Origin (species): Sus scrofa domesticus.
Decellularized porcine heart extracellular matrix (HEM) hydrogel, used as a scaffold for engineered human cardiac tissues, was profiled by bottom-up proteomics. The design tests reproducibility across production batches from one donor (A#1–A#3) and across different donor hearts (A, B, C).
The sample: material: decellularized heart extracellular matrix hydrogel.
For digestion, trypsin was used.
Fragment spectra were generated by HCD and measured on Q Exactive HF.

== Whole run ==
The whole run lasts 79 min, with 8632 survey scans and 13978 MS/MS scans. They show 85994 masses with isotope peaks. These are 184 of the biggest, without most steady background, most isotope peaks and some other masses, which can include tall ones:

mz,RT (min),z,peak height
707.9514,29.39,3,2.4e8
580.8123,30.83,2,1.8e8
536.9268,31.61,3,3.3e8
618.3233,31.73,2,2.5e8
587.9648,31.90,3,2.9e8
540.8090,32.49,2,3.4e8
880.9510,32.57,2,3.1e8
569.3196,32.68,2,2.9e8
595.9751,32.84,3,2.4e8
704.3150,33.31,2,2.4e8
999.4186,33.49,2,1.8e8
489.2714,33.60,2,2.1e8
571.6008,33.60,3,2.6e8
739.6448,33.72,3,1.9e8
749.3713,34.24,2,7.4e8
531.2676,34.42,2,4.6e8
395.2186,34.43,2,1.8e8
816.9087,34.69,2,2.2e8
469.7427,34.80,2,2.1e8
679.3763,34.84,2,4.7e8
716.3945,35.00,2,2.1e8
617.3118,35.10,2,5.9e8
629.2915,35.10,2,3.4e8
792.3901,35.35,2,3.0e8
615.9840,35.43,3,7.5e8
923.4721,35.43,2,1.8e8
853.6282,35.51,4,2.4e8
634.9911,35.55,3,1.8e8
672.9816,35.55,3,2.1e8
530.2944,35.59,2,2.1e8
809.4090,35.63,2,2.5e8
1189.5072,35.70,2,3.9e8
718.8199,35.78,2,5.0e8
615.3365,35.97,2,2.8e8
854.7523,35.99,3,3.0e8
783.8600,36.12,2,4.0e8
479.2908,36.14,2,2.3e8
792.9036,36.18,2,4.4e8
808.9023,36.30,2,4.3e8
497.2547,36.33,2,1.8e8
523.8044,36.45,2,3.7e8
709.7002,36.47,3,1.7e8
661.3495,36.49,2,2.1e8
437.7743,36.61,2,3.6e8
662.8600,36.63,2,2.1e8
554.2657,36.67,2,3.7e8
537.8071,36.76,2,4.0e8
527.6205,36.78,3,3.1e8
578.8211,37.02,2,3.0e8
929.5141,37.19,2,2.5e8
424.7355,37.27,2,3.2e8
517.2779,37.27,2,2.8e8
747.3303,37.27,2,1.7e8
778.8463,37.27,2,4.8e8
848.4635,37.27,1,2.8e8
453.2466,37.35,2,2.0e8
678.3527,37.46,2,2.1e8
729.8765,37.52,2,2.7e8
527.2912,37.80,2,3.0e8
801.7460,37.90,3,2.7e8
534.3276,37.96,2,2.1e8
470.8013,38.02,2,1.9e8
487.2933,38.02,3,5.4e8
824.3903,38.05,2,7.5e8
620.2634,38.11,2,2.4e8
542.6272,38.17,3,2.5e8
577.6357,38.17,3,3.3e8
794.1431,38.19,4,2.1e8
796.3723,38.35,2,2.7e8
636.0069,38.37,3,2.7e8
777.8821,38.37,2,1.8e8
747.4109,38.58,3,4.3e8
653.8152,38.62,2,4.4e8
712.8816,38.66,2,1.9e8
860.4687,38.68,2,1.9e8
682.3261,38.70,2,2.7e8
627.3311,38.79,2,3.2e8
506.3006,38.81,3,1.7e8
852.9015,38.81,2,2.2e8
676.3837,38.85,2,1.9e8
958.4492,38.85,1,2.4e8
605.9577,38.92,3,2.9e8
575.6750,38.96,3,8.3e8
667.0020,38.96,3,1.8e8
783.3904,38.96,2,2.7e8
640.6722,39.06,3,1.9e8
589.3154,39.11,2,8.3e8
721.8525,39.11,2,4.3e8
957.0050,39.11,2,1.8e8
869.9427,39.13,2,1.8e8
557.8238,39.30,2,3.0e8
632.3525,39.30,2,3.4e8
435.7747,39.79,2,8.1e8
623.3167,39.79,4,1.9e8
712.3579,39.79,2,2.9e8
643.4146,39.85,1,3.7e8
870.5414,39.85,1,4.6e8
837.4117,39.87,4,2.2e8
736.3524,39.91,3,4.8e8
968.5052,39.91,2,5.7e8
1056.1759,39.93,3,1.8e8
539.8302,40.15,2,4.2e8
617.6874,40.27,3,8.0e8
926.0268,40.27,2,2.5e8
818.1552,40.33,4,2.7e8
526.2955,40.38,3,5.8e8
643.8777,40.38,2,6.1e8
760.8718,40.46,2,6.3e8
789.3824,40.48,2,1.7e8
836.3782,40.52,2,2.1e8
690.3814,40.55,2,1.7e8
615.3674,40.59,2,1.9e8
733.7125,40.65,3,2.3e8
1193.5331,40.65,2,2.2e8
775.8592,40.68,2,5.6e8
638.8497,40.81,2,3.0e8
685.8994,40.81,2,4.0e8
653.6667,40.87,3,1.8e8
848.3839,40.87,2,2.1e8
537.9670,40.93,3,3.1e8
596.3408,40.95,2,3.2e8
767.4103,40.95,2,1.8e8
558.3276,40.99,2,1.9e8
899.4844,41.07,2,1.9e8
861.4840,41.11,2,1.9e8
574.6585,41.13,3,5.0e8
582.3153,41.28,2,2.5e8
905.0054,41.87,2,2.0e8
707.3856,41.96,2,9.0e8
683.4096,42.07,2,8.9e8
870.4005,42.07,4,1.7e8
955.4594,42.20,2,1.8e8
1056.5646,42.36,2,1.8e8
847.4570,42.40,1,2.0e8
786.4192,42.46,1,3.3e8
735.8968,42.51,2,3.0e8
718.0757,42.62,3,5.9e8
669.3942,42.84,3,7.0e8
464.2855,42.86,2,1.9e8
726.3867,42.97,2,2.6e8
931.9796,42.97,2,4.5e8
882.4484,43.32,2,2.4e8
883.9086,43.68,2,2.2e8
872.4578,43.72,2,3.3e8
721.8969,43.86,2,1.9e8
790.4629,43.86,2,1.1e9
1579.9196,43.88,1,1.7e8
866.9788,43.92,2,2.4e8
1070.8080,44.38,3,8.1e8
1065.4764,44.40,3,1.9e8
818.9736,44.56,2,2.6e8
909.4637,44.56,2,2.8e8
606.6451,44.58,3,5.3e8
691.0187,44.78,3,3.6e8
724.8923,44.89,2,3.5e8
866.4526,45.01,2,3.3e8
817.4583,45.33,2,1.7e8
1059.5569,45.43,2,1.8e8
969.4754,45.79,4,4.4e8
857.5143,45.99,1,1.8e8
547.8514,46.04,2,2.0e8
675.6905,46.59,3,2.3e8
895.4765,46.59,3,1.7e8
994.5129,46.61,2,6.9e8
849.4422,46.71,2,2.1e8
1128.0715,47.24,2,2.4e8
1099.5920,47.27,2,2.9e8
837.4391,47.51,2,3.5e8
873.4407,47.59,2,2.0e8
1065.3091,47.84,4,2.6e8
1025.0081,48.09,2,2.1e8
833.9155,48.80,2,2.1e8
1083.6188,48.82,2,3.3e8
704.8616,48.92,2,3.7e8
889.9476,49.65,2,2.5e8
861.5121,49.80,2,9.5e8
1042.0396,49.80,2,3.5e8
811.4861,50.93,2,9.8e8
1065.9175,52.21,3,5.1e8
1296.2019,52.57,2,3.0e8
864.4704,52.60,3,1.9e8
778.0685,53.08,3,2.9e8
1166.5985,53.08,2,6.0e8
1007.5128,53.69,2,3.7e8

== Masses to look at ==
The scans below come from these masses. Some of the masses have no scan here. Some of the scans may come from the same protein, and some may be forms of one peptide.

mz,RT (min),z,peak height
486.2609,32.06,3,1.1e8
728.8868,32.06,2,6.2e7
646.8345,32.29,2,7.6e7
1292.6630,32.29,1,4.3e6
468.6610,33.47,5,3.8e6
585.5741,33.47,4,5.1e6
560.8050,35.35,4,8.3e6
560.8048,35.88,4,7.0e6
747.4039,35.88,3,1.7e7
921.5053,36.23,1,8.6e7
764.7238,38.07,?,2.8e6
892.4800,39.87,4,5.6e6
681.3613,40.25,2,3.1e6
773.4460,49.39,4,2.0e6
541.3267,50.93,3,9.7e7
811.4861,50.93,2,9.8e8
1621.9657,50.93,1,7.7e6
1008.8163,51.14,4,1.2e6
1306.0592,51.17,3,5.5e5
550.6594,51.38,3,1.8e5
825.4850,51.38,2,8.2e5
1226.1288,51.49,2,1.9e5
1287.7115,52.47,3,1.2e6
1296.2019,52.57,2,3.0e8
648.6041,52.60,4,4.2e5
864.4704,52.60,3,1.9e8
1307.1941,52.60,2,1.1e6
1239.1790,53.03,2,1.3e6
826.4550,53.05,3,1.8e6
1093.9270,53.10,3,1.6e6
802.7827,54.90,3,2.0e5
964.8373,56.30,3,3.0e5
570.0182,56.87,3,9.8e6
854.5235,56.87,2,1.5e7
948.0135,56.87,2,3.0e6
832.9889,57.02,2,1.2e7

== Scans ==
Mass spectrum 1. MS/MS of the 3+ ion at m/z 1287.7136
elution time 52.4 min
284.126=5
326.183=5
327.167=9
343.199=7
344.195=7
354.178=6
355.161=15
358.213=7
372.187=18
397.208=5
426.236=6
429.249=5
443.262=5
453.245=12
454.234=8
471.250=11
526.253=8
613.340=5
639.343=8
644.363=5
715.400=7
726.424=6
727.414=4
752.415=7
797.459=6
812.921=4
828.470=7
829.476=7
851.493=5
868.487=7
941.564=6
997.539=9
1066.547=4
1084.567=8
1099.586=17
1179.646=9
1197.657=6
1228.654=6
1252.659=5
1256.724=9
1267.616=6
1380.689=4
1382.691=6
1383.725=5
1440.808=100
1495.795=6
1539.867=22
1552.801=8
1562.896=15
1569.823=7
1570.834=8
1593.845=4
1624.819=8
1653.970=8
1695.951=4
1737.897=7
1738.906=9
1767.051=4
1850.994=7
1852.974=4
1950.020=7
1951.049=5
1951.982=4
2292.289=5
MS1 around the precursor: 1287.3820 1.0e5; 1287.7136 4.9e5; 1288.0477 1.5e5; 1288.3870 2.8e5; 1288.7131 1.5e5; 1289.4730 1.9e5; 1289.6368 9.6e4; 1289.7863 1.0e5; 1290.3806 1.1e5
Potential peptides:
1. QSGVVPFILQAKN(+0.98)ADPGELELIVPSPAFILAAESLPK with an M+1 precursor - 70%
2. QSGVVPFILQ(+0.98)AKNADPGELELIVPSPAFILAAESLPK with an M+1 precursor - 20%
Protein: Collagen alpha-3(VI) chain (COL6A3, A0A8D0XST9)
Fragments explained for the leading candidate: 644.363 [y6+]; 715.400 [y7+]; 1256.724 [y12+]; 1440.808 [y14+]; 1539.867 [y15+]; 372.187 [b4+]; 471.250 [b5+]; 828.470 [b8+]; 941.564 [b9+]; 1569.823 [b15+]; 1852.974 [b18+]; 354.178 [b4-H2O+]; 355.161 [b4-NH3+]; 453.245 [b5-H2O+]; 454.234 [b5-NH3+]; 1552.801 [b15-NH3+]; 344.195 [a4+]; 443.262 [a5+]; 284.126 [ADP internal]; 343.199 [SGVV internal]; 358.213 [PFI internal]; 397.208 [PGEL internal]; 429.249 [PAFI internal]; 526.253 [PGELE internal]; 829.476 [b8+ isotope]; 1570.834 [b15+ isotope]

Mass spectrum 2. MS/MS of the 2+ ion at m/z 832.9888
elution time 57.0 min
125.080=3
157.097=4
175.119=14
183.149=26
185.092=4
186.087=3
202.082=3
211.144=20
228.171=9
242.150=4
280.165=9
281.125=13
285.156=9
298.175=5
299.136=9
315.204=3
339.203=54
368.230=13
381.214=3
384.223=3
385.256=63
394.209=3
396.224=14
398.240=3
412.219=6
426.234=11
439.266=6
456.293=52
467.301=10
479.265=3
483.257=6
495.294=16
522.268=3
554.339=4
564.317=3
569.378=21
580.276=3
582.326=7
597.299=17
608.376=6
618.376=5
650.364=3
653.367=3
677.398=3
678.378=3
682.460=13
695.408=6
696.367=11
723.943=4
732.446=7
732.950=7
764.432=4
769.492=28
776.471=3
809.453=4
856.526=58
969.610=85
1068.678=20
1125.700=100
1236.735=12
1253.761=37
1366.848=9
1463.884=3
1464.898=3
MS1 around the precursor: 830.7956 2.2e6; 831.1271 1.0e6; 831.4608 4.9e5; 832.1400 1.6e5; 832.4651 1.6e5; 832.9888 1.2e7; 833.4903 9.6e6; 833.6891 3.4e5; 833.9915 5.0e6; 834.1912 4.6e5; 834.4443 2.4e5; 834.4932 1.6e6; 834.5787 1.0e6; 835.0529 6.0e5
Potential peptides:
1. (+43.01)-ASPLQGVLSSLLAPLR - 75%
Protein: Collagen alpha-3(VI) chain (COL6A3, A0A8D0XST9), if the peptide is right
Peaks accounted for: 175.119 [y1+]; 385.256 [y3+]; 456.293 [y4+]; 569.378 [y5+]; 682.460 [y6+]; 769.492 [y7+]; 856.526 [y8+]; 969.610 [y9+]; 1068.678 [y10+]; 1125.700 [y11+]; 1253.761 [y12+]; 1366.848 [y13+]; 1463.884 [y14+]; 732.446 [y14++]; 202.082 [b2+]; 299.136 [b3+]; 412.219 [b4+]; 597.299 [b6+]; 696.367 [b7+]; 809.453 [b8+]; 368.230 [y3-NH3+]; 439.266 [y4-NH3+]; 1236.735 [y12-NH3+]; 618.376 [y12-H2O++]; 723.943 [y14-NH3++]; 281.125 [b3-H2O+]; 394.209 [b4-H2O+]; 522.268 [b5-H2O+]; 580.276 [b6-NH3+]; 384.223 [a4+]; 157.097 [GV internal]; 183.149 [PL-CO internal]; 185.092 [SP internal]; 186.087 [QG internal]; 211.144 [PL internal]; 242.150 [LQ internal]; 280.165 [SPL-H2O internal]; 285.156 [QGV internal]; 298.175 [SPL internal]; 339.203 [PLQ internal]; 396.224 [PLQG internal]; 398.240 [LQGV internal]; 426.234 [SPLQ internal]; 495.294 [PLQGV internal]; 608.376 [PLQGVL internal]; 732.950 [y14++ isotope]; 1464.898 [y14+ isotope]

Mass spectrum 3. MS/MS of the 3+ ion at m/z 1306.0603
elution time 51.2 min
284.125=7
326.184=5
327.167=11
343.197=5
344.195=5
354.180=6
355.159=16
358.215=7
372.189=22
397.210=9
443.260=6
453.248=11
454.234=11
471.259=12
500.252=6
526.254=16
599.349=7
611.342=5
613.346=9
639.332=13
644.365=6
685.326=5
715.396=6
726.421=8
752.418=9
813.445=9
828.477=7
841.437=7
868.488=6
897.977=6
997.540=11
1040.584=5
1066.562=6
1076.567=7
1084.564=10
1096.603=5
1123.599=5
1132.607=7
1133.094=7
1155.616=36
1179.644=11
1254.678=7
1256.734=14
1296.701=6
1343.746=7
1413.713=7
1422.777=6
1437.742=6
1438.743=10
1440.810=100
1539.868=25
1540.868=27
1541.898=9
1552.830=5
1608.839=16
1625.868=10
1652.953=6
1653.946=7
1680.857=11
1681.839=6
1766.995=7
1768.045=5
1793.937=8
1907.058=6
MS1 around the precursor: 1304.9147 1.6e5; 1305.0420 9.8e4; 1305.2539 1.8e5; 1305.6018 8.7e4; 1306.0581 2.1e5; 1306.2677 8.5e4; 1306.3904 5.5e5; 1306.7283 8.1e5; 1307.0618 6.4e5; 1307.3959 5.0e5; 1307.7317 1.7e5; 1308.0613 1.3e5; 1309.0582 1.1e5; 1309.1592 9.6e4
Potential peptides:
1. QSGVVPFILQAK(+57.02)NADPGELELIVPSPAFILAAESLPK - 30%
Protein: Collagen alpha-3(VI) chain (COL6A3, A0A8D0XST9), if the peptide is right
Peaks accounted for: 644.365 [y6+]; 715.396 [y7+]; 1256.734 [y12+]; 1343.746 [y13+]; 1440.810 [y14+]; 1539.868 [y15+]; 1652.953 [y16+]; 372.189 [b4+]; 471.259 [b5+]; 828.477 [b8+]; 1625.868 [b15+]; 813.445 [b15++]; 1132.607 [b21++]; 354.180 [b4-H2O+]; 355.159 [b4-NH3+]; 453.248 [b5-H2O+]; 454.234 [b5-NH3+]; 1123.599 [b11-NH3+]; 1422.777 [b13-NH3+]; 1608.839 [b15-NH3+]; 344.195 [a4+]; 443.260 [a5+]; 284.125 [ADP internal]; 343.197 [SGVV internal]; 358.215 [PFI internal]; 397.210 [PGEL internal]; 500.252 [PSPAF internal]; 526.254 [PGELE internal]; 639.332 [PGELEL internal]; 1540.868 [y15+ isotope]; 1653.946 [y16+ isotope]

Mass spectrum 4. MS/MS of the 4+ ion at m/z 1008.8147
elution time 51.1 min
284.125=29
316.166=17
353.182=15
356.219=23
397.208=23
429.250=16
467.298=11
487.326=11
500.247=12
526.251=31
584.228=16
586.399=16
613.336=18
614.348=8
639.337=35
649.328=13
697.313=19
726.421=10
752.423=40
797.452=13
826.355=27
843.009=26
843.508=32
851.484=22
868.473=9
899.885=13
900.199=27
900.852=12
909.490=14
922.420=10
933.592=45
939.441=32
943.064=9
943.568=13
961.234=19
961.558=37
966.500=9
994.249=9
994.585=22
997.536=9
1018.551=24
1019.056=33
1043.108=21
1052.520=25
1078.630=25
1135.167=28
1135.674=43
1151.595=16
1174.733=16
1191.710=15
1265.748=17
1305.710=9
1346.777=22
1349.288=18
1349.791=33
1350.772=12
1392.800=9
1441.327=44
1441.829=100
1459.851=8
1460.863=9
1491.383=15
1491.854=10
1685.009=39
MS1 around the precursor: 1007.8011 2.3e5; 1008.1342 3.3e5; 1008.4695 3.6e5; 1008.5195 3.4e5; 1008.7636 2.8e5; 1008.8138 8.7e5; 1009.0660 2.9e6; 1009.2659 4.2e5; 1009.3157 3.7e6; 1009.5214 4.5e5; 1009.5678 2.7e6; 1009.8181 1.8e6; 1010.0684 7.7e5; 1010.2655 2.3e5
Potential peptides:
1. NADPGELELIVPSPAFILAAESLPKIGDLQPHIVNLLK - 99%
Protein: Collagen alpha-3(VI) chain (COL6A3, A0A8D0XST9)
Peaks accounted for: 487.326 [y4+]; 586.399 [y5+]; 933.592 [y8+]; 467.298 [y8++]; 1174.733 [y10+]; 1346.777 [y12+]; 1459.851 [y13+]; 1685.009 [y15+]; 843.009 [y15++]; 943.064 [y17++]; 1043.108 [y19++]; 1078.630 [y20++]; 1135.167 [y21++]; 1191.710 [y22++]; 1349.288 [y25++]; 1392.800 [y26++]; 1441.327 [y27++]; 961.234 [y27+++]; 994.249 [y28+++]; 584.228 [b6+]; 697.313 [b7+]; 826.355 [b8+]; 939.441 [b9+]; 1052.520 [b10+]; 1151.595 [b11+]; 922.420 [b9-NH3+]; 284.125 [ADP internal]; 316.166 [PAF internal]; 353.182 [PSPA internal]; 356.219 [LEL internal]; 397.208 [PGEL internal]; 429.250 [PAFI internal]; 500.247 [PSPAF internal]; 526.251 [PGELE internal]; 613.336 [PSPAFI internal]; 639.337 [PGELEL internal]; 843.508 [y15++ isotope]; 943.568 [y17++ isotope]; 994.585 [y28+++ isotope]; 1135.674 [y21++ isotope]; 1349.791 [y25++ isotope]; 1441.829 [y27++ isotope]; 1460.863 [y13+ isotope]

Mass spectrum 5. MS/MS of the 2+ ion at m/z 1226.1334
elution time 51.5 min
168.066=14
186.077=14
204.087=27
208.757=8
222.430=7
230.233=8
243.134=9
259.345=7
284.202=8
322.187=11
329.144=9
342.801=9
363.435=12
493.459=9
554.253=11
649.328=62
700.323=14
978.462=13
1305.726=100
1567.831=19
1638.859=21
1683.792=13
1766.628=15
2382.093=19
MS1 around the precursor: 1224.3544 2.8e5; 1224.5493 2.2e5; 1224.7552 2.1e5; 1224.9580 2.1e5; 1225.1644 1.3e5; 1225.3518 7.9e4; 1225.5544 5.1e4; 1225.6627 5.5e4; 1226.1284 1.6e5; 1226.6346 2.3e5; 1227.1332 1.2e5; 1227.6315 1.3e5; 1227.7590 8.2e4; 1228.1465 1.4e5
Potential peptides:
1. QAELEEIAFDPSLVFIPTEFR - 90%
Protein: Collagen alpha-3(VI) chain (COL6A3, A0A8D0XST9)
Peaks accounted for: 322.187 [y2+]; 649.328 [y5+]; 1305.726 [y11+]; 1567.831 [y13+]; 1638.859 [y14+]; 329.144 [b3+]; 700.323 [b6+]; 554.253 [b5-NH3+]; 243.134 [EL internal]

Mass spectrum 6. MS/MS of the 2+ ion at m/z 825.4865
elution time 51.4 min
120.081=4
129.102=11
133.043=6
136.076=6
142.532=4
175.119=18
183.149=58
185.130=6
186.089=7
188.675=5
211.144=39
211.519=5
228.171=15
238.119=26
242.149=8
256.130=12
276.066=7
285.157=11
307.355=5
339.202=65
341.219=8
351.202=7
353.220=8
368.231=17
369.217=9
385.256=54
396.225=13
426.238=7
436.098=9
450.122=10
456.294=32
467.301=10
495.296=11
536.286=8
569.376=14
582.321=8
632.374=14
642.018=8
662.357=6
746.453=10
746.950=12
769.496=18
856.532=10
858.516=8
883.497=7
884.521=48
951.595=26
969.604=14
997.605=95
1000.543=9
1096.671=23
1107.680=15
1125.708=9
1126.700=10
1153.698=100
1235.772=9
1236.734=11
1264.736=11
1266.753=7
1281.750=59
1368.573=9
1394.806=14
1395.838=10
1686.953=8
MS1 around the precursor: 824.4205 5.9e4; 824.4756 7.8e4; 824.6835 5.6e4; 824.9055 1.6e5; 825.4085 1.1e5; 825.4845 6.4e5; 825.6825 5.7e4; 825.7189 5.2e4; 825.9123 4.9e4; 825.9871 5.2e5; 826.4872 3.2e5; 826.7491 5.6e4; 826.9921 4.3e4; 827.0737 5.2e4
Potential peptides:
1. ASPLQGVLS(+27.99)SLLAPLR - 90%
Protein: Collagen alpha-3(VI) chain (COL6A3, A0A8D0XST9)
Peaks accounted for: 175.119 [y1+]; 385.256 [y3+]; 456.294 [y4+]; 569.376 [y5+]; 769.496 [y7+]; 884.521 [y8+]; 997.605 [y9+]; 1096.671 [y10+]; 1153.698 [y11+]; 1281.750 [y12+]; 746.453 [y14++]; 256.130 [b3+]; 369.217 [b4+]; 368.231 [y3-NH3+]; 1264.736 [y12-NH3+]; 632.374 [y12-H2O++]; 238.119 [b3-H2O+]; 351.202 [b4-H2O+]; 536.286 [b6-H2O+]; 341.219 [a4+]; 183.149 [PL-CO internal]; 185.130 [LA internal]; 186.089 [QG internal]; 211.144 [PL internal]; 242.149 [LQ internal]; 285.157 [QGV internal]; 339.202 [PLQ internal]; 396.225 [PLQG internal]; 426.238 [SPLQ internal]; 495.296 [PLQGV internal]; 746.950 [y14++ isotope]

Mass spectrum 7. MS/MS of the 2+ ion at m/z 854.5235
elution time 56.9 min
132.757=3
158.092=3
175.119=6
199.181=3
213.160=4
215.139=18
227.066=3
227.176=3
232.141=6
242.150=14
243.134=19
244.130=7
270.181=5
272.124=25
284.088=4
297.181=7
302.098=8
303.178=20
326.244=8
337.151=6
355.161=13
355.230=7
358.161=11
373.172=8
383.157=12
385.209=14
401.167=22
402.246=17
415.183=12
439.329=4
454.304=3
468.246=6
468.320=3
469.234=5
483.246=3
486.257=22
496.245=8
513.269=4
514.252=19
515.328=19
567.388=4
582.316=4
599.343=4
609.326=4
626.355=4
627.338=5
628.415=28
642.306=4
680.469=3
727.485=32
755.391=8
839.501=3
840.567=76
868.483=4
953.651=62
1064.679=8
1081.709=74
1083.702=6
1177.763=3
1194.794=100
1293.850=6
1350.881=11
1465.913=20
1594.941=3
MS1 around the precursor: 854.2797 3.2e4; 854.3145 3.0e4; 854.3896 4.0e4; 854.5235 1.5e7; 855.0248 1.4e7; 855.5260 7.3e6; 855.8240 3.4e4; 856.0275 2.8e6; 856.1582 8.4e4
Potential peptides:
1. IEDGVLQILVLLVAGR - 99%
Protein: Collagen alpha-3(VI) chain (COL6A3, A0A8D0XST9)
Peaks accounted for: 175.119 [y1+]; 232.141 [y2+]; 303.178 [y3+]; 402.246 [y4+]; 515.328 [y5+]; 628.415 [y6+]; 727.485 [y7+]; 840.567 [y8+]; 953.651 [y9+]; 1081.709 [y10+]; 1194.794 [y11+]; 1350.881 [y13+]; 1465.913 [y14+]; 1594.941 [y15+]; 243.134 [b2+]; 358.161 [b3+]; 415.183 [b4+]; 514.252 [b5+]; 627.338 [b6+]; 755.391 [b7+]; 868.483 [b8+]; 158.092 [y1-NH3+]; 1064.679 [y10-NH3+]; 1177.763 [y11-NH3+]; 496.245 [b5-H2O+]; 609.326 [b6-H2O+]; 215.139 [a2+]; 486.257 [a5+]; 599.343 [a6+]; 199.181 [IL-CO internal]; 213.160 [VL internal]; 227.176 [IL internal]; 242.150 [LQ internal]; 270.181 [GVL internal]; 272.124 [DGV internal]; 284.088 [EDG-H2O internal]; 302.098 [EDG internal]; 326.244 [ILV internal]; 385.209 [DGVL internal]; 401.167 [EDGV internal]; 439.329 [ILVL internal]; 454.304 [VLQI internal]; 468.320 [LQIL internal]

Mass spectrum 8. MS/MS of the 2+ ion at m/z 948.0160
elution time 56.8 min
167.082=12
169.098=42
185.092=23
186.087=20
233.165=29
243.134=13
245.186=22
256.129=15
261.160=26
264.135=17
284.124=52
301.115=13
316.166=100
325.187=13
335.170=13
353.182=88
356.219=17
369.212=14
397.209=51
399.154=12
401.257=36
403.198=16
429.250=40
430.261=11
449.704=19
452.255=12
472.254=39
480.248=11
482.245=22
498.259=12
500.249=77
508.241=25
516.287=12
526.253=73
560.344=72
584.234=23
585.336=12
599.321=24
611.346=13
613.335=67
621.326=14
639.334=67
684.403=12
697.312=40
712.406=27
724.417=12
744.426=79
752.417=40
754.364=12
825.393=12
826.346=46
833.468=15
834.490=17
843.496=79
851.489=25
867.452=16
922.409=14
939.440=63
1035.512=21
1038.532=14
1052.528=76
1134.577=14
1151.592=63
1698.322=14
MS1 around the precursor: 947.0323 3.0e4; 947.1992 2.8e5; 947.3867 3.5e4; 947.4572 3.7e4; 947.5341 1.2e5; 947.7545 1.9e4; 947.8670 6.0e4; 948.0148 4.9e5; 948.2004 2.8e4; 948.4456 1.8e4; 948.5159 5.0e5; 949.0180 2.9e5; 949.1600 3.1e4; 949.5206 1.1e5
Relative to scan 4, this peptide measures about 2137.21 Da lighter. The peaks in common include scan 4's b6+, b7+, b8+, b9+, b10+ and b11+.
Potential peptides:
1. NADPGELELIVPSPAFIL - 99%
Protein: Collagen alpha-3(VI) chain (COL6A3, A0A8D0XST9)
Peaks accounted for: 245.186 [y2+]; 560.344 [y5+]; 744.426 [y7+]; 843.496 [y8+]; 186.087 [b2+]; 301.115 [b3+]; 584.234 [b6+]; 697.312 [b7+]; 826.346 [b8+]; 939.440 [b9+]; 1052.528 [b10+]; 1151.592 [b11+]; 922.409 [b9-NH3+]; 1035.512 [b10-NH3+]; 1134.577 [b11-NH3+]; 256.129 [SPA internal]; 284.124 [ADP internal]; 316.166 [PAF internal]; 353.182 [PSPA internal]; 356.219 [LEL internal]; 397.209 [PGEL internal]; 399.154 [DPGE internal]; 403.198 [SPAF internal]; 429.250 [PAFI internal]; 500.249 [PSPAF internal]; 526.253 [PGELE internal]; 613.335 [PSPAFI internal]; 639.334 [PGELEL internal]

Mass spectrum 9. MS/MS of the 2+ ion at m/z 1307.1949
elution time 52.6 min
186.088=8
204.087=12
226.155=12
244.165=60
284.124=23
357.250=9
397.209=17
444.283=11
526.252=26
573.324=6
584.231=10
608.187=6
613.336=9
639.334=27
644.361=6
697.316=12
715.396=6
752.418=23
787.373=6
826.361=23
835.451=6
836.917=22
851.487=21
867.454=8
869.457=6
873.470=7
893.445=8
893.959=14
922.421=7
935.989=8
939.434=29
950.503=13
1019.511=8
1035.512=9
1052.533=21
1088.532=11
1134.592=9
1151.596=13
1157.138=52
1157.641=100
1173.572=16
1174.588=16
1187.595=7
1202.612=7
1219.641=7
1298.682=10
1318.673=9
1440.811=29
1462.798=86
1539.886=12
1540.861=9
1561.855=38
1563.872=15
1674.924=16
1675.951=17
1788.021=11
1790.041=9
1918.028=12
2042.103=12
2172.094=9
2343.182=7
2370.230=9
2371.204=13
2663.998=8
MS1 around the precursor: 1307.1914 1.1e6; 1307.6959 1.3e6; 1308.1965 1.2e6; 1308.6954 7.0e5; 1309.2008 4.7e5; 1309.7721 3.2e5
Potential peptides: no reliable match

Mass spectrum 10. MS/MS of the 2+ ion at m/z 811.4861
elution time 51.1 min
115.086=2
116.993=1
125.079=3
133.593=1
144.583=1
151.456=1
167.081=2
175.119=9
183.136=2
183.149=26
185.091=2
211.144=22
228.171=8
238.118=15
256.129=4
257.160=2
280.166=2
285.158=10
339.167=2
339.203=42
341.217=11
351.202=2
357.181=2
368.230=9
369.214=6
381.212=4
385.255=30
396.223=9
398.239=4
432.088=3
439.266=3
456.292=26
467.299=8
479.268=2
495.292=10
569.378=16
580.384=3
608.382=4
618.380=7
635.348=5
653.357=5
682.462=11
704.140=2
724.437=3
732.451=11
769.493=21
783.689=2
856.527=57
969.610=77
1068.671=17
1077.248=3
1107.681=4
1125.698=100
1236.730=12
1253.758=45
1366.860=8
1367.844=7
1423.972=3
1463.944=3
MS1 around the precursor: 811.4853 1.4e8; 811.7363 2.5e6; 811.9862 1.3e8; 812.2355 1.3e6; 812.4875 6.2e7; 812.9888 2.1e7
Relative to scan 6, the neutral mass is about 28.00 Da lighter. Recurring here: that scan's b3+, b4+, y1+, y3+, y4+, y5+ and y7+. Shifted by that mass: that scan's y8+ to 856.527, y9+ to 969.610, y10+ to 1068.671, y11+ to 1125.698, y12+ to 1253.758.
Potential peptides:
1. ASPLQGVLSSLLAPLR - 99%
Protein: Collagen alpha-3(VI) chain (COL6A3, A0A8D0XST9)
Peaks accounted for: 175.119 [y1+]; 385.255 [y3+]; 456.292 [y4+]; 569.378 [y5+]; 682.462 [y6+]; 769.493 [y7+]; 856.527 [y8+]; 969.610 [y9+]; 1068.671 [y10+]; 1125.698 [y11+]; 1253.758 [y12+]; 732.451 [y14++]; 256.129 [b3+]; 369.214 [b4+]; 653.357 [b7+]; 368.230 [y3-NH3+]; 439.266 [y4-NH3+]; 1107.681 [y11-H2O+]; 1236.730 [y12-NH3+]; 618.380 [y12-H2O++]; 238.118 [b3-H2O+]; 351.202 [b4-H2O+]; 635.348 [b7-H2O+]; 341.217 [a4+]; 167.081 [SP-H2O internal]; 183.149 [PL-CO internal]; 185.091 [SP internal]; 211.144 [PL internal]; 285.158 [QGV internal]; 339.203 [PLQ internal]; 396.223 [PLQG internal]; 398.239 [LQGV internal]; 495.292 [PLQGV internal]

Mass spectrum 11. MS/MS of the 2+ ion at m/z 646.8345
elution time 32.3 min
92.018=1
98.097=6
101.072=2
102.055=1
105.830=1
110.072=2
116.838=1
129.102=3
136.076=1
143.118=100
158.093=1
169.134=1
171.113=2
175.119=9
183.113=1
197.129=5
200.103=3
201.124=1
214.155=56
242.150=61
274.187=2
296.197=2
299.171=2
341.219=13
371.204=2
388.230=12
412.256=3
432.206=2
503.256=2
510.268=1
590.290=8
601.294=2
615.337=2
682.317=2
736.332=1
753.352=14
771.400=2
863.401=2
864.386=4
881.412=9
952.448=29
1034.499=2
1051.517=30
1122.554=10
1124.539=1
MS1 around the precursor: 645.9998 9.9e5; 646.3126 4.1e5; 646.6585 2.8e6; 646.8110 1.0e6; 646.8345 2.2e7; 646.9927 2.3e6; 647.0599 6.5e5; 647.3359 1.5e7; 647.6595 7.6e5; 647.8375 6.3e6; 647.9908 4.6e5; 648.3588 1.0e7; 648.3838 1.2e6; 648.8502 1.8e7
Potential peptides:
1. (+57.02)-IAVAQYSDNVR - 85%
Protein: Collagen alpha-3(VI) chain (COL6A3, A0A8D0XST9)
Peaks accounted for: 175.119 [y1+]; 274.187 [y2+]; 388.230 [y3+]; 503.256 [y4+]; 590.290 [y5+]; 753.352 [y6+]; 881.412 [y7+]; 952.448 [y8+]; 1051.517 [y9+]; 1122.554 [y10+]; 171.113 [b1+]; 242.150 [b2+]; 341.219 [b3+]; 412.256 [b4+]; 158.093 [y1-NH3+]; 371.204 [y3-NH3+]; 736.332 [y6-NH3+]; 863.401 [y7-H2O+]; 864.386 [y7-NH3+]; 432.206 [y7-H2O++]; 1034.499 [y9-NH3+]; 143.118 [a1+]; 214.155 [a2+]; 200.103 [AQ internal]; 299.171 [VAQ internal]; 101.072 [immonium Q]; 136.076 [immonium Y]

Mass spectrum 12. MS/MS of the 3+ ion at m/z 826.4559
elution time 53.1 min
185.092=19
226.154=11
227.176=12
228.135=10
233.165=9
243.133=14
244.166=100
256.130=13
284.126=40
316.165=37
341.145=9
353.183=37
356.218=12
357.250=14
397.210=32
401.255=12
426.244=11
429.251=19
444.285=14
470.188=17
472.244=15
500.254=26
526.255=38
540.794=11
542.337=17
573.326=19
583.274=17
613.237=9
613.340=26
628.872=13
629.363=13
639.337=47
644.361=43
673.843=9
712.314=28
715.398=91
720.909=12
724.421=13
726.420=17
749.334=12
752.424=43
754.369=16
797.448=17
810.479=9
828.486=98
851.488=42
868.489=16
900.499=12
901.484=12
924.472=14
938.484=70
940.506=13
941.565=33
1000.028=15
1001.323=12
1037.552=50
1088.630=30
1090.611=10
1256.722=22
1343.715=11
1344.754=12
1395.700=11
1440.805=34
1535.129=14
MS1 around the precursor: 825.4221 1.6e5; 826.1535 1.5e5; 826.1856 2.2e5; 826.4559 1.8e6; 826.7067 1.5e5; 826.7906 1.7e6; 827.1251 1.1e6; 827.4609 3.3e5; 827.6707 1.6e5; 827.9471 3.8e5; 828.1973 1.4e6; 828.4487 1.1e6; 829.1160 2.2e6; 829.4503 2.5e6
Potential peptides:
1. ADPGELELIVPSPAFILAAESLPK - 99%
Protein: Collagen alpha-3(VI) chain (COL6A3, A0A8D0XST9)
Peaks accounted for: 244.166 [y2+]; 357.250 [y3+]; 444.285 [y4+]; 573.326 [y5+]; 644.361 [y6+]; 715.398 [y7+]; 828.486 [y8+]; 941.565 [y9+]; 1088.630 [y10+]; 1256.722 [y12+]; 628.872 [y12++]; 1440.805 [y14+]; 720.909 [y14++]; 284.126 [b3+]; 341.145 [b4+]; 470.188 [b5+]; 583.274 [b6+]; 712.314 [b7+]; 938.484 [b9+]; 1037.552 [b10+]; 226.154 [y2-H2O+]; 810.479 [y8-H2O+]; 256.130 [a3+]; 185.092 [PS internal]; 227.176 [LI internal]; 243.133 [EL internal]; 316.165 [PAF internal]; 353.183 [PSPA internal]; 356.218 [LEL internal]; 397.210 [PGEL internal]; 429.251 [PAFI internal]; 500.254 [PSPAF internal]; 526.255 [PGELE internal]; 542.337 [PAFIL internal]; 639.337 [PGELEL internal]

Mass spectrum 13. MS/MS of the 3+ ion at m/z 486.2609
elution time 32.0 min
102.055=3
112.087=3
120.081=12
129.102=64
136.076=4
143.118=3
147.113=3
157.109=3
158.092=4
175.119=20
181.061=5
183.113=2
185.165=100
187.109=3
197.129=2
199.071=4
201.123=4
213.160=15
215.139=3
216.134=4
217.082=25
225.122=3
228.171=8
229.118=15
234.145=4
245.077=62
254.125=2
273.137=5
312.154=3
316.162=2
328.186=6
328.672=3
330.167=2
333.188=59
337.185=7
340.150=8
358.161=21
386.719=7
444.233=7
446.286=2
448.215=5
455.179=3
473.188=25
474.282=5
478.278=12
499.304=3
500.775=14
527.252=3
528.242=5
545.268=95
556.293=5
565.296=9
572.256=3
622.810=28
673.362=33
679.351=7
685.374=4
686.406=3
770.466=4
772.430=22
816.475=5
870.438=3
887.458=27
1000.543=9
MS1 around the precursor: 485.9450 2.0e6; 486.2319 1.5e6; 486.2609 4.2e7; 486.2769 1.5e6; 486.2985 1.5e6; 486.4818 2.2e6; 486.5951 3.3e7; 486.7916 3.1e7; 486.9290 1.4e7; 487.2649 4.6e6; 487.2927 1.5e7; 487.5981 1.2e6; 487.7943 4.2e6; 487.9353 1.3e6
Potential peptides:
1. VIDELDVKPDGTR - 99%
Protein: Collagen alpha-3(VI) chain (COL6A3, A0A8D0XST9)
Peaks accounted for: 175.119 [y1+]; 333.188 [y3+]; 448.215 [y4+]; 545.268 [y5+]; 273.137 [y5++]; 673.362 [y6+]; 337.185 [y6++]; 772.430 [y7+]; 386.719 [y7++]; 887.458 [y8+]; 444.233 [y8++]; 1000.543 [y9+]; 500.775 [y9++]; 565.296 [y10++]; 622.810 [y11++]; 679.351 [y12++]; 213.160 [b2+]; 328.186 [b3+]; 157.109 [y1-H2O+]; 158.092 [y1-NH3+]; 316.162 [y3-NH3+]; 527.252 [y5-H2O+]; 528.242 [y5-NH3+]; 328.672 [y6-NH3++]; 870.438 [y8-NH3+]; 556.293 [y10-H2O++]; 185.165 [a2+]; 201.123 [ID-CO internal]; 217.082 [DE-CO internal]; 228.171 [VK internal]; 229.118 [ID internal]; 245.077 [DE internal]; 340.150 [IDE-H2O internal]; 358.161 [IDE internal]; 473.188 [DELD internal]; 102.055 [immonium E]; 112.087 [immonium R-NH3]

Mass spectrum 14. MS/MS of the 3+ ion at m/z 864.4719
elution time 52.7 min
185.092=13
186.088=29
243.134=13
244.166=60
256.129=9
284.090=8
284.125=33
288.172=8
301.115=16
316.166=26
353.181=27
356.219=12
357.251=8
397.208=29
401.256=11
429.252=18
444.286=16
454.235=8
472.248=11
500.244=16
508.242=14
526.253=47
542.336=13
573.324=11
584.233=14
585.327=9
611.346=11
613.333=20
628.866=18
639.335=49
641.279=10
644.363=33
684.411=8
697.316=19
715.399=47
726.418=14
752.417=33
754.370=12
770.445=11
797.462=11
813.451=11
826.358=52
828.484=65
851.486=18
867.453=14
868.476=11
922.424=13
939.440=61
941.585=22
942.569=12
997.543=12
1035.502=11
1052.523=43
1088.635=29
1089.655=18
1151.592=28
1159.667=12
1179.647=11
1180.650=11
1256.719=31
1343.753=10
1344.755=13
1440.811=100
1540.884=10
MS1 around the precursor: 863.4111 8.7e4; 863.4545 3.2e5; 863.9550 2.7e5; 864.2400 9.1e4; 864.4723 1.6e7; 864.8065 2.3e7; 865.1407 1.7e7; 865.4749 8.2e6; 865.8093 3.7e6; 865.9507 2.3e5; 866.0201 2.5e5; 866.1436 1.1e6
Against scan 12, the neutral mass is about 114.05 Da heavier. The peaks in common include that scan's y5+, y6+, y7+, y8+, y10+, y12+, y12++ and y14+. Moved by the same mass: scan 12's b5+ to 584.233 (b6+ here), b6+ to 697.316 (b7+ here), b7+ to 826.358 (b8+ here), b9+ to 1052.523 (b10+ here), b10+ to 1151.592 (b11+ here).
Potential peptides:
1. NADPGELELIVPSPAFILAAESLPK - 99%
Protein: Collagen alpha-3(VI) chain (COL6A3, A0A8D0XST9)
Peaks accounted for: 244.166 [y2+]; 357.251 [y3+]; 444.286 [y4+]; 573.324 [y5+]; 644.363 [y6+]; 715.399 [y7+]; 828.484 [y8+]; 1088.635 [y10+]; 1159.667 [y11+]; 1256.719 [y12+]; 628.866 [y12++]; 1343.753 [y13+]; 1440.811 [y14+]; 770.445 [y15++]; 186.088 [b2+]; 301.115 [b3+]; 584.233 [b6+]; 697.316 [b7+]; 826.358 [b8+]; 939.440 [b9+]; 1052.523 [b10+]; 1151.592 [b11+]; 284.090 [b3-NH3+]; 922.424 [b9-NH3+]; 1035.502 [b10-NH3+]; 185.092 [PS internal]; 243.134 [EL internal]; 256.129 [SPA internal]; 284.125 [ADP internal]; 316.166 [PAF internal]; 353.181 [PSPA internal]; 356.219 [LEL internal]; 397.208 [PGEL internal]; 429.252 [PAFI internal]; 526.253 [PGELE internal]; 542.336 [PAFIL internal]; 613.333 [PSPAFI internal]; 639.335 [PGELEL internal]; 1344.755 [y13+ isotope]

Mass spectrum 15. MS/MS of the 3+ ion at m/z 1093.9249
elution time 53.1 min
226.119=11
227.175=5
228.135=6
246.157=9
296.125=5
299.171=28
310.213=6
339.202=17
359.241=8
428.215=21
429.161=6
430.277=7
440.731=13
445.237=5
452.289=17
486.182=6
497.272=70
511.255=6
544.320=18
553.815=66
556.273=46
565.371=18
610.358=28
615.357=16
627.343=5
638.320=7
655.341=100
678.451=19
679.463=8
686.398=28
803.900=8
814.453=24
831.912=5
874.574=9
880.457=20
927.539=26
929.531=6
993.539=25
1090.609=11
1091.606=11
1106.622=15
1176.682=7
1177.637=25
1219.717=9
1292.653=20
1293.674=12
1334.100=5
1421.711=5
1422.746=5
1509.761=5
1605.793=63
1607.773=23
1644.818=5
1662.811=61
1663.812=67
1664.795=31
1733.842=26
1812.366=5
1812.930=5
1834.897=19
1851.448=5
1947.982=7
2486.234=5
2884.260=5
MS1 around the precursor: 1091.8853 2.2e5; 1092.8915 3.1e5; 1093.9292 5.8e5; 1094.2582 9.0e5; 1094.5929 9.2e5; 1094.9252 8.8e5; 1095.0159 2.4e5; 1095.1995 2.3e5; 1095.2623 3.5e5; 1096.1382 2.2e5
Potential peptides:
1. (+57.02)-IQEQVPQLLLLLTAGPSEDSYLQAANALAR - 55%
Protein: Collagen alpha-3(VI) chain (COL6A3, A0A8D0XST9), if the peptide is right
Peaks accounted for: 246.157 [y2+]; 359.241 [y3+]; 430.277 [y4+]; 544.320 [y5+]; 615.357 [y6+]; 686.398 [y7+]; 814.453 [y8+]; 927.539 [y9+]; 1090.609 [y10+]; 1177.637 [y11+]; 1292.653 [y12+]; 1421.711 [y13+]; 1605.793 [y15+]; 1662.811 [y16+]; 831.912 [y16++]; 1733.842 [y17+]; 1834.897 [y18+]; 1947.982 [y19+]; 299.171 [b2+]; 428.215 [b3+]; 556.273 [b4+]; 655.341 [b5+]; 880.457 [b7+]; 993.539 [b8+]; 1106.622 [b9+]; 1219.717 [b10+]; 1644.818 [y16-H2O+]; 638.320 [b5-NH3+]; 627.343 [a5+]; 226.119 [PQ internal]; 227.175 [LL internal]; 228.135 [QV internal]; 339.202 [PQL internal]; 429.161 [PSED internal]; 452.289 [PQLL internal]; 565.371 [PQLLL internal]; 1091.606 [y10+ isotope]; 1663.812 [y16+ isotope]

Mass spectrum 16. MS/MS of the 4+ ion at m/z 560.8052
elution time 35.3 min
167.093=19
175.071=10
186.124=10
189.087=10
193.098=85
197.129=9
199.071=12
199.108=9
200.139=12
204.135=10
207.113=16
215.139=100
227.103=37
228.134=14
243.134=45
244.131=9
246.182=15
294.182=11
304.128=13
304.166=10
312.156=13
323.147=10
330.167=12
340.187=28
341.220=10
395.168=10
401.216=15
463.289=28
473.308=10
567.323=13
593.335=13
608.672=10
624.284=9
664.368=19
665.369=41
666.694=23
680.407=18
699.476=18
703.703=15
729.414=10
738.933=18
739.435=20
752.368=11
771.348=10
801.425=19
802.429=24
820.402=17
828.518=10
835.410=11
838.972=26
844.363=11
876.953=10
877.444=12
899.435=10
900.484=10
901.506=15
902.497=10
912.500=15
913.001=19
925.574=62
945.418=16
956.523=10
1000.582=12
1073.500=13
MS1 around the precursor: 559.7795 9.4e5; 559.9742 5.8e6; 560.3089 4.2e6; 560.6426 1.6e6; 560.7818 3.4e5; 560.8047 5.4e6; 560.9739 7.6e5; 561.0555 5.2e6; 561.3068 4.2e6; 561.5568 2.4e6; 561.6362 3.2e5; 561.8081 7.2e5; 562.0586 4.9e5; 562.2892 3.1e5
Potential peptides:
1. IESSFAEH(+57.02)QTKPEILNLVK - 60%
2. IESSFAEHQTK(+57.02)PEILNLVK - 10%
The doubt is over which residue is modified.
Protein: Collagen alpha-3(VI) chain (COL6A3, A0A8D0XST9), if the peptide is right
Fragments explained for the leading candidate: 246.182 [y2+]; 473.308 [y4+]; 699.476 [y6+]; 828.518 [y7+]; 925.574 [y8+]; 463.289 [y8++]; 738.933 [y12++]; 838.972 [y14++]; 912.500 [y15++]; 608.672 [y15+++]; 666.694 [y17+++]; 243.134 [b2+]; 330.167 [b3+]; 312.156 [b3-H2O+]; 215.139 [a2+]; 340.187 [PEI internal]; 341.220 [ILN internal]; 395.168 [AEH(+57.02) internal]; 739.435 [y12++ isotope]; 913.001 [y15++ isotope]

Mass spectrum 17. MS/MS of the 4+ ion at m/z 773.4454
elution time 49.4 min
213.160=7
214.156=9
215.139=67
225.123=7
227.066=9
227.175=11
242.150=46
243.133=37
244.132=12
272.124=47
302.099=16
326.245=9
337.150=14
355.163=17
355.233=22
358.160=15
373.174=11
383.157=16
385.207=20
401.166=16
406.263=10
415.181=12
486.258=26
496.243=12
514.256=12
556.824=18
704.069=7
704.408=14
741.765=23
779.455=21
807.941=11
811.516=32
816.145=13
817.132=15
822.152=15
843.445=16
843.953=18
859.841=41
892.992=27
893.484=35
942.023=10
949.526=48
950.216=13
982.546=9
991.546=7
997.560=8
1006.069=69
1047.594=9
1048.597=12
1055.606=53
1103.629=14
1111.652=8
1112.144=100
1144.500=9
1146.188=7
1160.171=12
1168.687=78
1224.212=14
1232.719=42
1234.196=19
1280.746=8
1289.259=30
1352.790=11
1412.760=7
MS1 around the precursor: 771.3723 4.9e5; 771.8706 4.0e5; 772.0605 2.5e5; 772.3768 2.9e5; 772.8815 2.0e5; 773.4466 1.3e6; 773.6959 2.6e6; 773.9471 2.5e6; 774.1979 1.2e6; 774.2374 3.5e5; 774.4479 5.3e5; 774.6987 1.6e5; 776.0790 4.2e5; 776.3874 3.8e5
Compared with scan 7, the neutral mass is about 1382.72 Da heavier. The peaks in common include scan 7's b2+, b3+, b4+ and b5+.
Potential peptides:
1. IEDGVLQILVLLVAGRSSDSVDRPALNLK - 99%
Protein: Collagen alpha-3(VI) chain (COL6A3, A0A8D0XST9)
Peaks accounted for: 811.516 [y7+]; 406.263 [y7++]; 556.824 [y10++]; 807.941 [y15++]; 843.445 [y16++]; 892.992 [y17++]; 949.526 [y18++]; 1006.069 [y19++]; 1055.606 [y20++]; 704.069 [y20+++]; 1112.144 [y21++]; 741.765 [y21+++]; 1168.687 [y22++]; 779.455 [y22+++]; 1232.719 [y23++]; 822.152 [y23+++]; 1289.259 [y24++]; 859.841 [y24+++]; 950.216 [y27+++]; 243.133 [b2+]; 358.160 [b3+]; 415.181 [b4+]; 514.256 [b5+]; 997.560 [y19-NH3++]; 1103.629 [y21-NH3++]; 1160.171 [y22-NH3++]; 1224.212 [y23-NH3++]; 1280.746 [y24-NH3++]; 225.123 [b2-H2O+]; 496.243 [b5-H2O+]; 215.139 [a2+]; 486.258 [a5+]; 213.160 [VL internal]; 214.156 [LQ-CO internal]; 227.175 [IL internal]; 242.150 [LQ internal]; 272.124 [DGV internal]; 302.099 [EDG internal]; 326.245 [ILV internal]; 355.233 [LQI internal]; 385.207 [DGVL internal]; 401.166 [EDGV internal]; 704.408 [y20+++ isotope]; 843.953 [y16++ isotope]

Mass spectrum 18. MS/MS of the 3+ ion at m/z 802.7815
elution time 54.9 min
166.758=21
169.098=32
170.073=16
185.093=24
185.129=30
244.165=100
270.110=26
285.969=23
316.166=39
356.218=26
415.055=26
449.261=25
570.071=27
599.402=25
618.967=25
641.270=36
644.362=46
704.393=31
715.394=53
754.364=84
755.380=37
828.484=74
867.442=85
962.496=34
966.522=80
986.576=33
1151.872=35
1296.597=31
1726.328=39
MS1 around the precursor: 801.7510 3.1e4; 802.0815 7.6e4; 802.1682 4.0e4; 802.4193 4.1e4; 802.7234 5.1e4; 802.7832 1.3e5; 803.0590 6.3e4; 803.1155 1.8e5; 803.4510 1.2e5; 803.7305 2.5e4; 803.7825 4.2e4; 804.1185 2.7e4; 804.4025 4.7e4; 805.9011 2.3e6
Relative to scan 12, the neutral mass is about 71.02 Da lighter. Recurring here: scan 12's y2+, y6+, y7+ and y8+. Shifted by that mass: that scan's b9+ to 867.442 (b8+ here), b10+ to 966.522 (b9+ here).
Potential peptides:
1. DPGELELIVPSPAFILAAESLPK - 90%
Protein: Collagen alpha-3(VI) chain (COL6A3, A0A8D0XST9)
Peaks accounted for: 244.165 [y2+]; 644.362 [y6+]; 715.394 [y7+]; 828.484 [y8+]; 270.110 [b3+]; 641.270 [b6+]; 754.364 [b7+]; 867.442 [b8+]; 966.522 [b9+]; 185.093 [a2+]; 169.098 [PA internal]; 185.129 [LA internal]; 316.166 [PAF internal]; 356.218 [LEL internal]

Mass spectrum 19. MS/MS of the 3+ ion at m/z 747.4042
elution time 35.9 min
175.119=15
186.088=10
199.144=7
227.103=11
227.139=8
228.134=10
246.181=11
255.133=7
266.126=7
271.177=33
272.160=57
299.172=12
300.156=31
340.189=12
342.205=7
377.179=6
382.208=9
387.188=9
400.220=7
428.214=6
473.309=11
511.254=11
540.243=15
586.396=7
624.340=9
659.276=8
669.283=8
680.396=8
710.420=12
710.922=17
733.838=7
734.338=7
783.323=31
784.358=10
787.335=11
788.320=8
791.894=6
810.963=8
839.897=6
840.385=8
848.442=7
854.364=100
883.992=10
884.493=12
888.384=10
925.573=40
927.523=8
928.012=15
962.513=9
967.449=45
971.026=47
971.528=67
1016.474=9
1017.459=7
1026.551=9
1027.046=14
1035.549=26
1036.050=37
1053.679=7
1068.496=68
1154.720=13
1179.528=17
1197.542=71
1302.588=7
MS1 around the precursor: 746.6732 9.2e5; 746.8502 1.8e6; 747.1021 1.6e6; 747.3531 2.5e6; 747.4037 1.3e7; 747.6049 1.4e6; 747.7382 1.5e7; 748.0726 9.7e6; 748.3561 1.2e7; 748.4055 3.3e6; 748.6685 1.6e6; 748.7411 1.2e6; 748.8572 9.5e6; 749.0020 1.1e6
Potential peptides:
1. (+57.02)-IESSFAEHQTKPEILNLVK - 85%
Protein: Collagen alpha-3(VI) chain (COL6A3, A0A8D0XST9)
Peaks accounted for: 246.181 [y2+]; 473.309 [y4+]; 586.396 [y5+]; 925.573 [y8+]; 1154.720 [y10+]; 710.420 [y12++]; 883.992 [y15++]; 971.026 [y17++]; 1035.549 [y18++]; 300.156 [b2+]; 387.188 [b3+]; 962.513 [y17-NH3++]; 1026.551 [y18-H2O++]; 272.160 [a2+]; 340.189 [PEI internal]; 680.396 [PEILNL internal]; 710.922 [y12++ isotope]; 884.493 [y15++ isotope]; 971.528 [y17++ isotope]; 1027.046 [y18-H2O++ isotope]; 1036.050 [y18++ isotope]

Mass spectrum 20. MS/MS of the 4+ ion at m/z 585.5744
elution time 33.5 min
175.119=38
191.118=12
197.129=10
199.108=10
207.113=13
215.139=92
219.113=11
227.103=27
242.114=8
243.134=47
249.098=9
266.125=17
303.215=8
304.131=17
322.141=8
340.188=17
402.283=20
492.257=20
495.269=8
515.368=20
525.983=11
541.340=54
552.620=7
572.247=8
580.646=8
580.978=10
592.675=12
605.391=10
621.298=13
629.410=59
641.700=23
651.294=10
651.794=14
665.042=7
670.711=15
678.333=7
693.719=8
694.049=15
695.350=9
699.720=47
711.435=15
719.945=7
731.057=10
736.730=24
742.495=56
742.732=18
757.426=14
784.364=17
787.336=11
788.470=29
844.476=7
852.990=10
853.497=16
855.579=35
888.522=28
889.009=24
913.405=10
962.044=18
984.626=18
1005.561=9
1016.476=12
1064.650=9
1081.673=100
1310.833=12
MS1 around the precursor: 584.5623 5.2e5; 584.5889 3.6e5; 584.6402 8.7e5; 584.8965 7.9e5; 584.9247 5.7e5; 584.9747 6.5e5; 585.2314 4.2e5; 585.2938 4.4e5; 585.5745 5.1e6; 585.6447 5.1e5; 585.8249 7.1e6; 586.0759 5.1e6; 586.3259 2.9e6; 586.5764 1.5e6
Potential peptides:
1. IESSFAEHQTKPEILNLVKR - 99%
Protein: Collagen alpha-3(VI) chain (COL6A3, A0A8D0XST9)
Peaks accounted for: 175.119 [y1+]; 303.215 [y2+]; 402.283 [y3+]; 515.368 [y4+]; 629.410 [y5+]; 742.495 [y6+]; 855.579 [y7+]; 984.626 [y8+]; 1081.673 [y9+]; 541.340 [y9++]; 605.391 [y10++]; 719.945 [y12++]; 788.470 [y13++]; 525.983 [y13+++]; 852.990 [y14++]; 592.675 [y15+++]; 962.044 [y16++]; 641.700 [y16+++]; 1005.561 [y17++]; 670.711 [y17+++]; 699.720 [y18+++]; 742.732 [y19+++]; 243.134 [b2+]; 678.333 [b12++]; 1064.650 [y9-NH3+]; 711.435 [y12-NH3++]; 844.476 [y14-NH3++]; 621.298 [b11-NH3++]; 215.139 [a2+]; 191.118 [FA-CO internal]; 199.108 [PE-CO internal]; 219.113 [FA internal]; 227.103 [PE internal]; 266.125 [HQ internal]; 304.131 [SSF-H2O internal]; 322.141 [SSF internal]; 340.188 [PEI internal]; 495.269 [HQTK internal]; 853.497 [y14++ isotope]

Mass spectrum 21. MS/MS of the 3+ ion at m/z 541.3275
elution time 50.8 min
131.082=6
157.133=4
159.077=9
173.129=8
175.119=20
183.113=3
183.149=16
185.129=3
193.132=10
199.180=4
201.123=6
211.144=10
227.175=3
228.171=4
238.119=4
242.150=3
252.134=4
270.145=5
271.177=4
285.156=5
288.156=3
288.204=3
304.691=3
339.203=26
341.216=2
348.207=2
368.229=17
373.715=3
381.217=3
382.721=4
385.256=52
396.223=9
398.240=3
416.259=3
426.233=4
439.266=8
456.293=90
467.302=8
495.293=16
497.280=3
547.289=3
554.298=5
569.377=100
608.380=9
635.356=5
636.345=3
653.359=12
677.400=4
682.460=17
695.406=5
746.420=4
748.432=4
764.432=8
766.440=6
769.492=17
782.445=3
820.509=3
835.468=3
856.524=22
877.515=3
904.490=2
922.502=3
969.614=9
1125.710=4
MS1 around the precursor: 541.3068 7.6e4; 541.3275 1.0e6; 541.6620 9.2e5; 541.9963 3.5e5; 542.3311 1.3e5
Same neutral mass as scan 10, in a different charge state and at about the same time. Shared peaks include that scan's y3+, y4+, y5+, y6+, y7+, y8+, y9+ and y11+.
Potential peptides:
1. ASPLQGVLSSLLAPLR - 99%
Protein: Collagen alpha-3(VI) chain (COL6A3, A0A8D0XST9)
Peaks accounted for: 175.119 [y1+]; 288.204 [y2+]; 385.256 [y3+]; 193.132 [y3++]; 456.293 [y4+]; 569.377 [y5+]; 682.460 [y6+]; 769.492 [y7+]; 856.524 [y8+]; 969.614 [y9+]; 1125.710 [y11+]; 159.077 [b2+]; 554.298 [b6+]; 653.359 [b7+]; 766.440 [b8+]; 271.177 [y2-NH3+]; 368.229 [y3-NH3+]; 439.266 [y4-NH3+]; 238.119 [b3-H2O+]; 635.356 [b7-H2O+]; 748.432 [b8-H2O+]; 835.468 [b9-H2O+]; 922.502 [b10-H2O+]; 131.082 [a2+]; 157.133 [LA-CO internal]; 173.129 [LS-CO internal]; 183.113 [LS-H2O internal]; 183.149 [PL-CO internal]; 185.129 [LA internal]; 199.180 [LL-CO internal]; 201.123 [LS internal]; 211.144 [PL internal]; 227.175 [LL internal]; 242.150 [LQ internal]; 270.145 [LSS-H2O internal]; 285.156 [QGV internal]; 288.156 [LSS internal]; 339.203 [PLQ internal]; 396.223 [PLQG internal]; 398.240 [LQGV internal]; 426.233 [SPLQ internal]; 495.293 [PLQGV internal]; 608.380 [PLQGVL internal]

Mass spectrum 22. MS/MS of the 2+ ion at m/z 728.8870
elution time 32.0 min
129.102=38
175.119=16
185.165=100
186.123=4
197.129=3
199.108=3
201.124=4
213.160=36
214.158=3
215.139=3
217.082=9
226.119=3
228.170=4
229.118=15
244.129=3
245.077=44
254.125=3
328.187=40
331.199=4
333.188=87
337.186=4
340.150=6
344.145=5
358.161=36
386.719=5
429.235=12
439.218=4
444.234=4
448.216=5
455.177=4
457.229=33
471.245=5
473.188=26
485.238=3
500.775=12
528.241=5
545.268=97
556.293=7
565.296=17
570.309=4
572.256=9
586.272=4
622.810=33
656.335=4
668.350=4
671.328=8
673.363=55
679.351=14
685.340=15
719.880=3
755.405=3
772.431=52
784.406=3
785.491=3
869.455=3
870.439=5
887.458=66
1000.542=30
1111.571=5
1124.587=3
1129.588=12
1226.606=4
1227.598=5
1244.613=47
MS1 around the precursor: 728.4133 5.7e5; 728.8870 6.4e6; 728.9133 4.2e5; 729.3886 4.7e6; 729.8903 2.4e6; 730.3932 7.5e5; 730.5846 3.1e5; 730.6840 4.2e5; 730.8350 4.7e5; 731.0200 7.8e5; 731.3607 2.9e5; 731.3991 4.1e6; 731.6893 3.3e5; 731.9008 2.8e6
Same neutral mass as scan 13, in a different charge state and at about the same time. The peaks in common include scan 13's y7++, y8+, y8++, y9+, y9++, y10++, y11++ and y12++.
Potential peptides:
1. VIDELDVKPDGTR - 99%
Protein: Collagen alpha-3(VI) chain (COL6A3, A0A8D0XST9)
Peaks accounted for: 175.119 [y1+]; 333.188 [y3+]; 448.216 [y4+]; 545.268 [y5+]; 673.363 [y6+]; 337.186 [y6++]; 772.431 [y7+]; 386.719 [y7++]; 887.458 [y8+]; 444.234 [y8++]; 1000.542 [y9+]; 500.775 [y9++]; 1129.588 [y10+]; 565.296 [y10++]; 1244.613 [y11+]; 622.810 [y11++]; 679.351 [y12++]; 213.160 [b2+]; 328.187 [b3+]; 457.229 [b4+]; 570.309 [b5+]; 685.340 [b6+]; 784.406 [b7+]; 1124.587 [b10+]; 528.241 [y5-NH3+]; 656.335 [y6-NH3+]; 755.405 [y7-NH3+]; 869.455 [y8-H2O+]; 870.439 [y8-NH3+]; 1111.571 [y10-H2O+]; 556.293 [y10-H2O++]; 1226.606 [y11-H2O+]; 439.218 [b4-H2O+]; 185.165 [a2+]; 429.235 [a4+]; 719.880 [parent-H2O++]; 201.124 [ID-CO internal]; 217.082 [DE-CO internal]; 228.170 [VK internal]; 229.118 [ID internal]; 245.077 [DE internal]; 340.150 [IDE-H2O internal]; 358.161 [IDE internal]; 471.245 [IDEL internal]; 473.188 [DELD internal]

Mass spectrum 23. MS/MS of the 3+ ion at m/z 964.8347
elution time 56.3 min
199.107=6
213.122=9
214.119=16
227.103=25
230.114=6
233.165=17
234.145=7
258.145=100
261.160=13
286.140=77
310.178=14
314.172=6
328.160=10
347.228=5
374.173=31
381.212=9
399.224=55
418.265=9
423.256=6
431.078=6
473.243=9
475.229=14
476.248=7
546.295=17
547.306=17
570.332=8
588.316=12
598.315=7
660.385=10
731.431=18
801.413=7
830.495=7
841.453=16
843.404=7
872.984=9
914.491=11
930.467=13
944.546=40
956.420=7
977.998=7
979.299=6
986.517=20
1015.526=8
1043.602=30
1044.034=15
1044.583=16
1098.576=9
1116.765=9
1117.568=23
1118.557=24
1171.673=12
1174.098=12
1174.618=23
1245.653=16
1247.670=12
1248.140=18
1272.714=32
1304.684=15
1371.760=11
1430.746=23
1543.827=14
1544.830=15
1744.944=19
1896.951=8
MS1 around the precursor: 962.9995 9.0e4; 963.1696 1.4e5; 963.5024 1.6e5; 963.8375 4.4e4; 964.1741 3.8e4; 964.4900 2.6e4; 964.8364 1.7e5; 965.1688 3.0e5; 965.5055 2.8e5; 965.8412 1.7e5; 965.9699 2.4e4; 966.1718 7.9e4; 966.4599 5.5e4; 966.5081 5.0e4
Potential peptides:
1. (+57.02)-DILFLFDGSGNLLGQFSAVRDFLYK - 70%
Protein: Collagen alpha-3(VI) chain (COL6A3, A0A8D0XST9), if the peptide is right
Peaks accounted for: 310.178 [y2+]; 423.256 [y3+]; 570.332 [y4+]; 841.453 [y6+]; 1098.576 [y9+]; 1245.653 [y10+]; 1430.746 [y12+]; 1543.827 [y13+]; 914.491 [y16++]; 986.517 [y18++]; 1044.034 [y19++]; 1117.568 [y20++]; 1174.098 [y21++]; 286.140 [b2+]; 399.224 [b3+]; 546.295 [b4+]; 977.998 [y18-NH3++]; 381.212 [b3-H2O+]; 258.145 [a2+]; 233.165 [LF-CO internal]; 261.160 [LF internal]; 1544.830 [y13+ isotope]

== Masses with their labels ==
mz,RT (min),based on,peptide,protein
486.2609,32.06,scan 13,VIDELDVKPDGTR,COL6A3
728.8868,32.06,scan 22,VIDELDVKPDGTR,COL6A3
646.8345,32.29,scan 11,(+57.02)-IAVAQYSDNVR,COL6A3
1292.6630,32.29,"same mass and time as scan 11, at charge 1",(+57.02)-IAVAQYSDNVR,COL6A3
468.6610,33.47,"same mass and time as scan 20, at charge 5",IESSFAEHQTKPEILNLVKR,COL6A3
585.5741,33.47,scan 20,IESSFAEHQTKPEILNLVKR,COL6A3
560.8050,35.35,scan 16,IESSFAEH(+57.02)QTKPEILNLVK (uncertain),"COL6A3, if the peptide is right"
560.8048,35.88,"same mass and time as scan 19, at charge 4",(+57.02)-IESSFAEHQTKPEILNLVK,COL6A3
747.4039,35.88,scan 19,(+57.02)-IESSFAEHQTKPEILNLVK,COL6A3
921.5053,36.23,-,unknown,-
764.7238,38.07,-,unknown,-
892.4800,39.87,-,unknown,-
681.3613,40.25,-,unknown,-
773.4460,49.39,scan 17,IEDGVLQILVLLVAGRSSDSVDRPALNLK,COL6A3
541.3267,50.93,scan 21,ASPLQGVLSSLLAPLR,COL6A3
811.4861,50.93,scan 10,ASPLQGVLSSLLAPLR,COL6A3
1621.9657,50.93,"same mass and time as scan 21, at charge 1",ASPLQGVLSSLLAPLR,COL6A3
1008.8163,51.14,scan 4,NADPGELELIVPSPAFILAAESLPKIGDLQPHIVNLLK,COL6A3
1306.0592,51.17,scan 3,QSGVVPFILQAK(+57.02)NADPGELELIVPSPAFILAAESLPK (only a guess),"COL6A3, if the peptide is right"
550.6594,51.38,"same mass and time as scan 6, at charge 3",ASPLQGVLS(+27.99)SLLAPLR,COL6A3
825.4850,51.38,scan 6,ASPLQGVLS(+27.99)SLLAPLR,COL6A3
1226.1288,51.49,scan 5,QAELEEIAFDPSLVFIPTEFR,COL6A3
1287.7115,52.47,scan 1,QSGVVPFILQAKN(+0.98)ADPGELELIVPSPAFILAAESLPK with an M+1 precursor (uncertain),COL6A3
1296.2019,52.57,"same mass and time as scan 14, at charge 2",NADPGELELIVPSPAFILAAESLPK,COL6A3
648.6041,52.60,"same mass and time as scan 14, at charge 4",NADPGELELIVPSPAFILAAESLPK,COL6A3
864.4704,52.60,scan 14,NADPGELELIVPSPAFILAAESLPK,COL6A3
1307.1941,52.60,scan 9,unknown,-
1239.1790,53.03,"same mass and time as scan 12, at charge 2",ADPGELELIVPSPAFILAAESLPK,COL6A3
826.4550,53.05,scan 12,ADPGELELIVPSPAFILAAESLPK,COL6A3
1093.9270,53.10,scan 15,(+57.02)-IQEQVPQLLLLLTAGPSEDSYLQAANALAR (uncertain),"COL6A3, if the peptide is right"
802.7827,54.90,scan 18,DPGELELIVPSPAFILAAESLPK,COL6A3
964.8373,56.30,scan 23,(+57.02)-DILFLFDGSGNLLGQFSAVRDFLYK (uncertain),"COL6A3, if the peptide is right"
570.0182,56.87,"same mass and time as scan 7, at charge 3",IEDGVLQILVLLVAGR,COL6A3
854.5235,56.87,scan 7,IEDGVLQILVLLVAGR,COL6A3
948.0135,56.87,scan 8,NADPGELELIVPSPAFIL,COL6A3
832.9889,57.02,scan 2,(+43.01)-ASPLQGVLSSLLAPLR (uncertain),"COL6A3, if the peptide is right"

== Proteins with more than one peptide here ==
- Scans 1, 4, 5, 6, 7, 8, 10, 11, 12, 13, 14, 17, 18, 19, 20, 21 and 22: 14 peptides of Collagen alpha-3(VI) chain (COL6A3, A0A8D0XST9). These scans cover residues 588-624, 861-904 and 935-1013 of its 3191 residues. Scans 2, 3, 15, 16 and 23 may belong here too.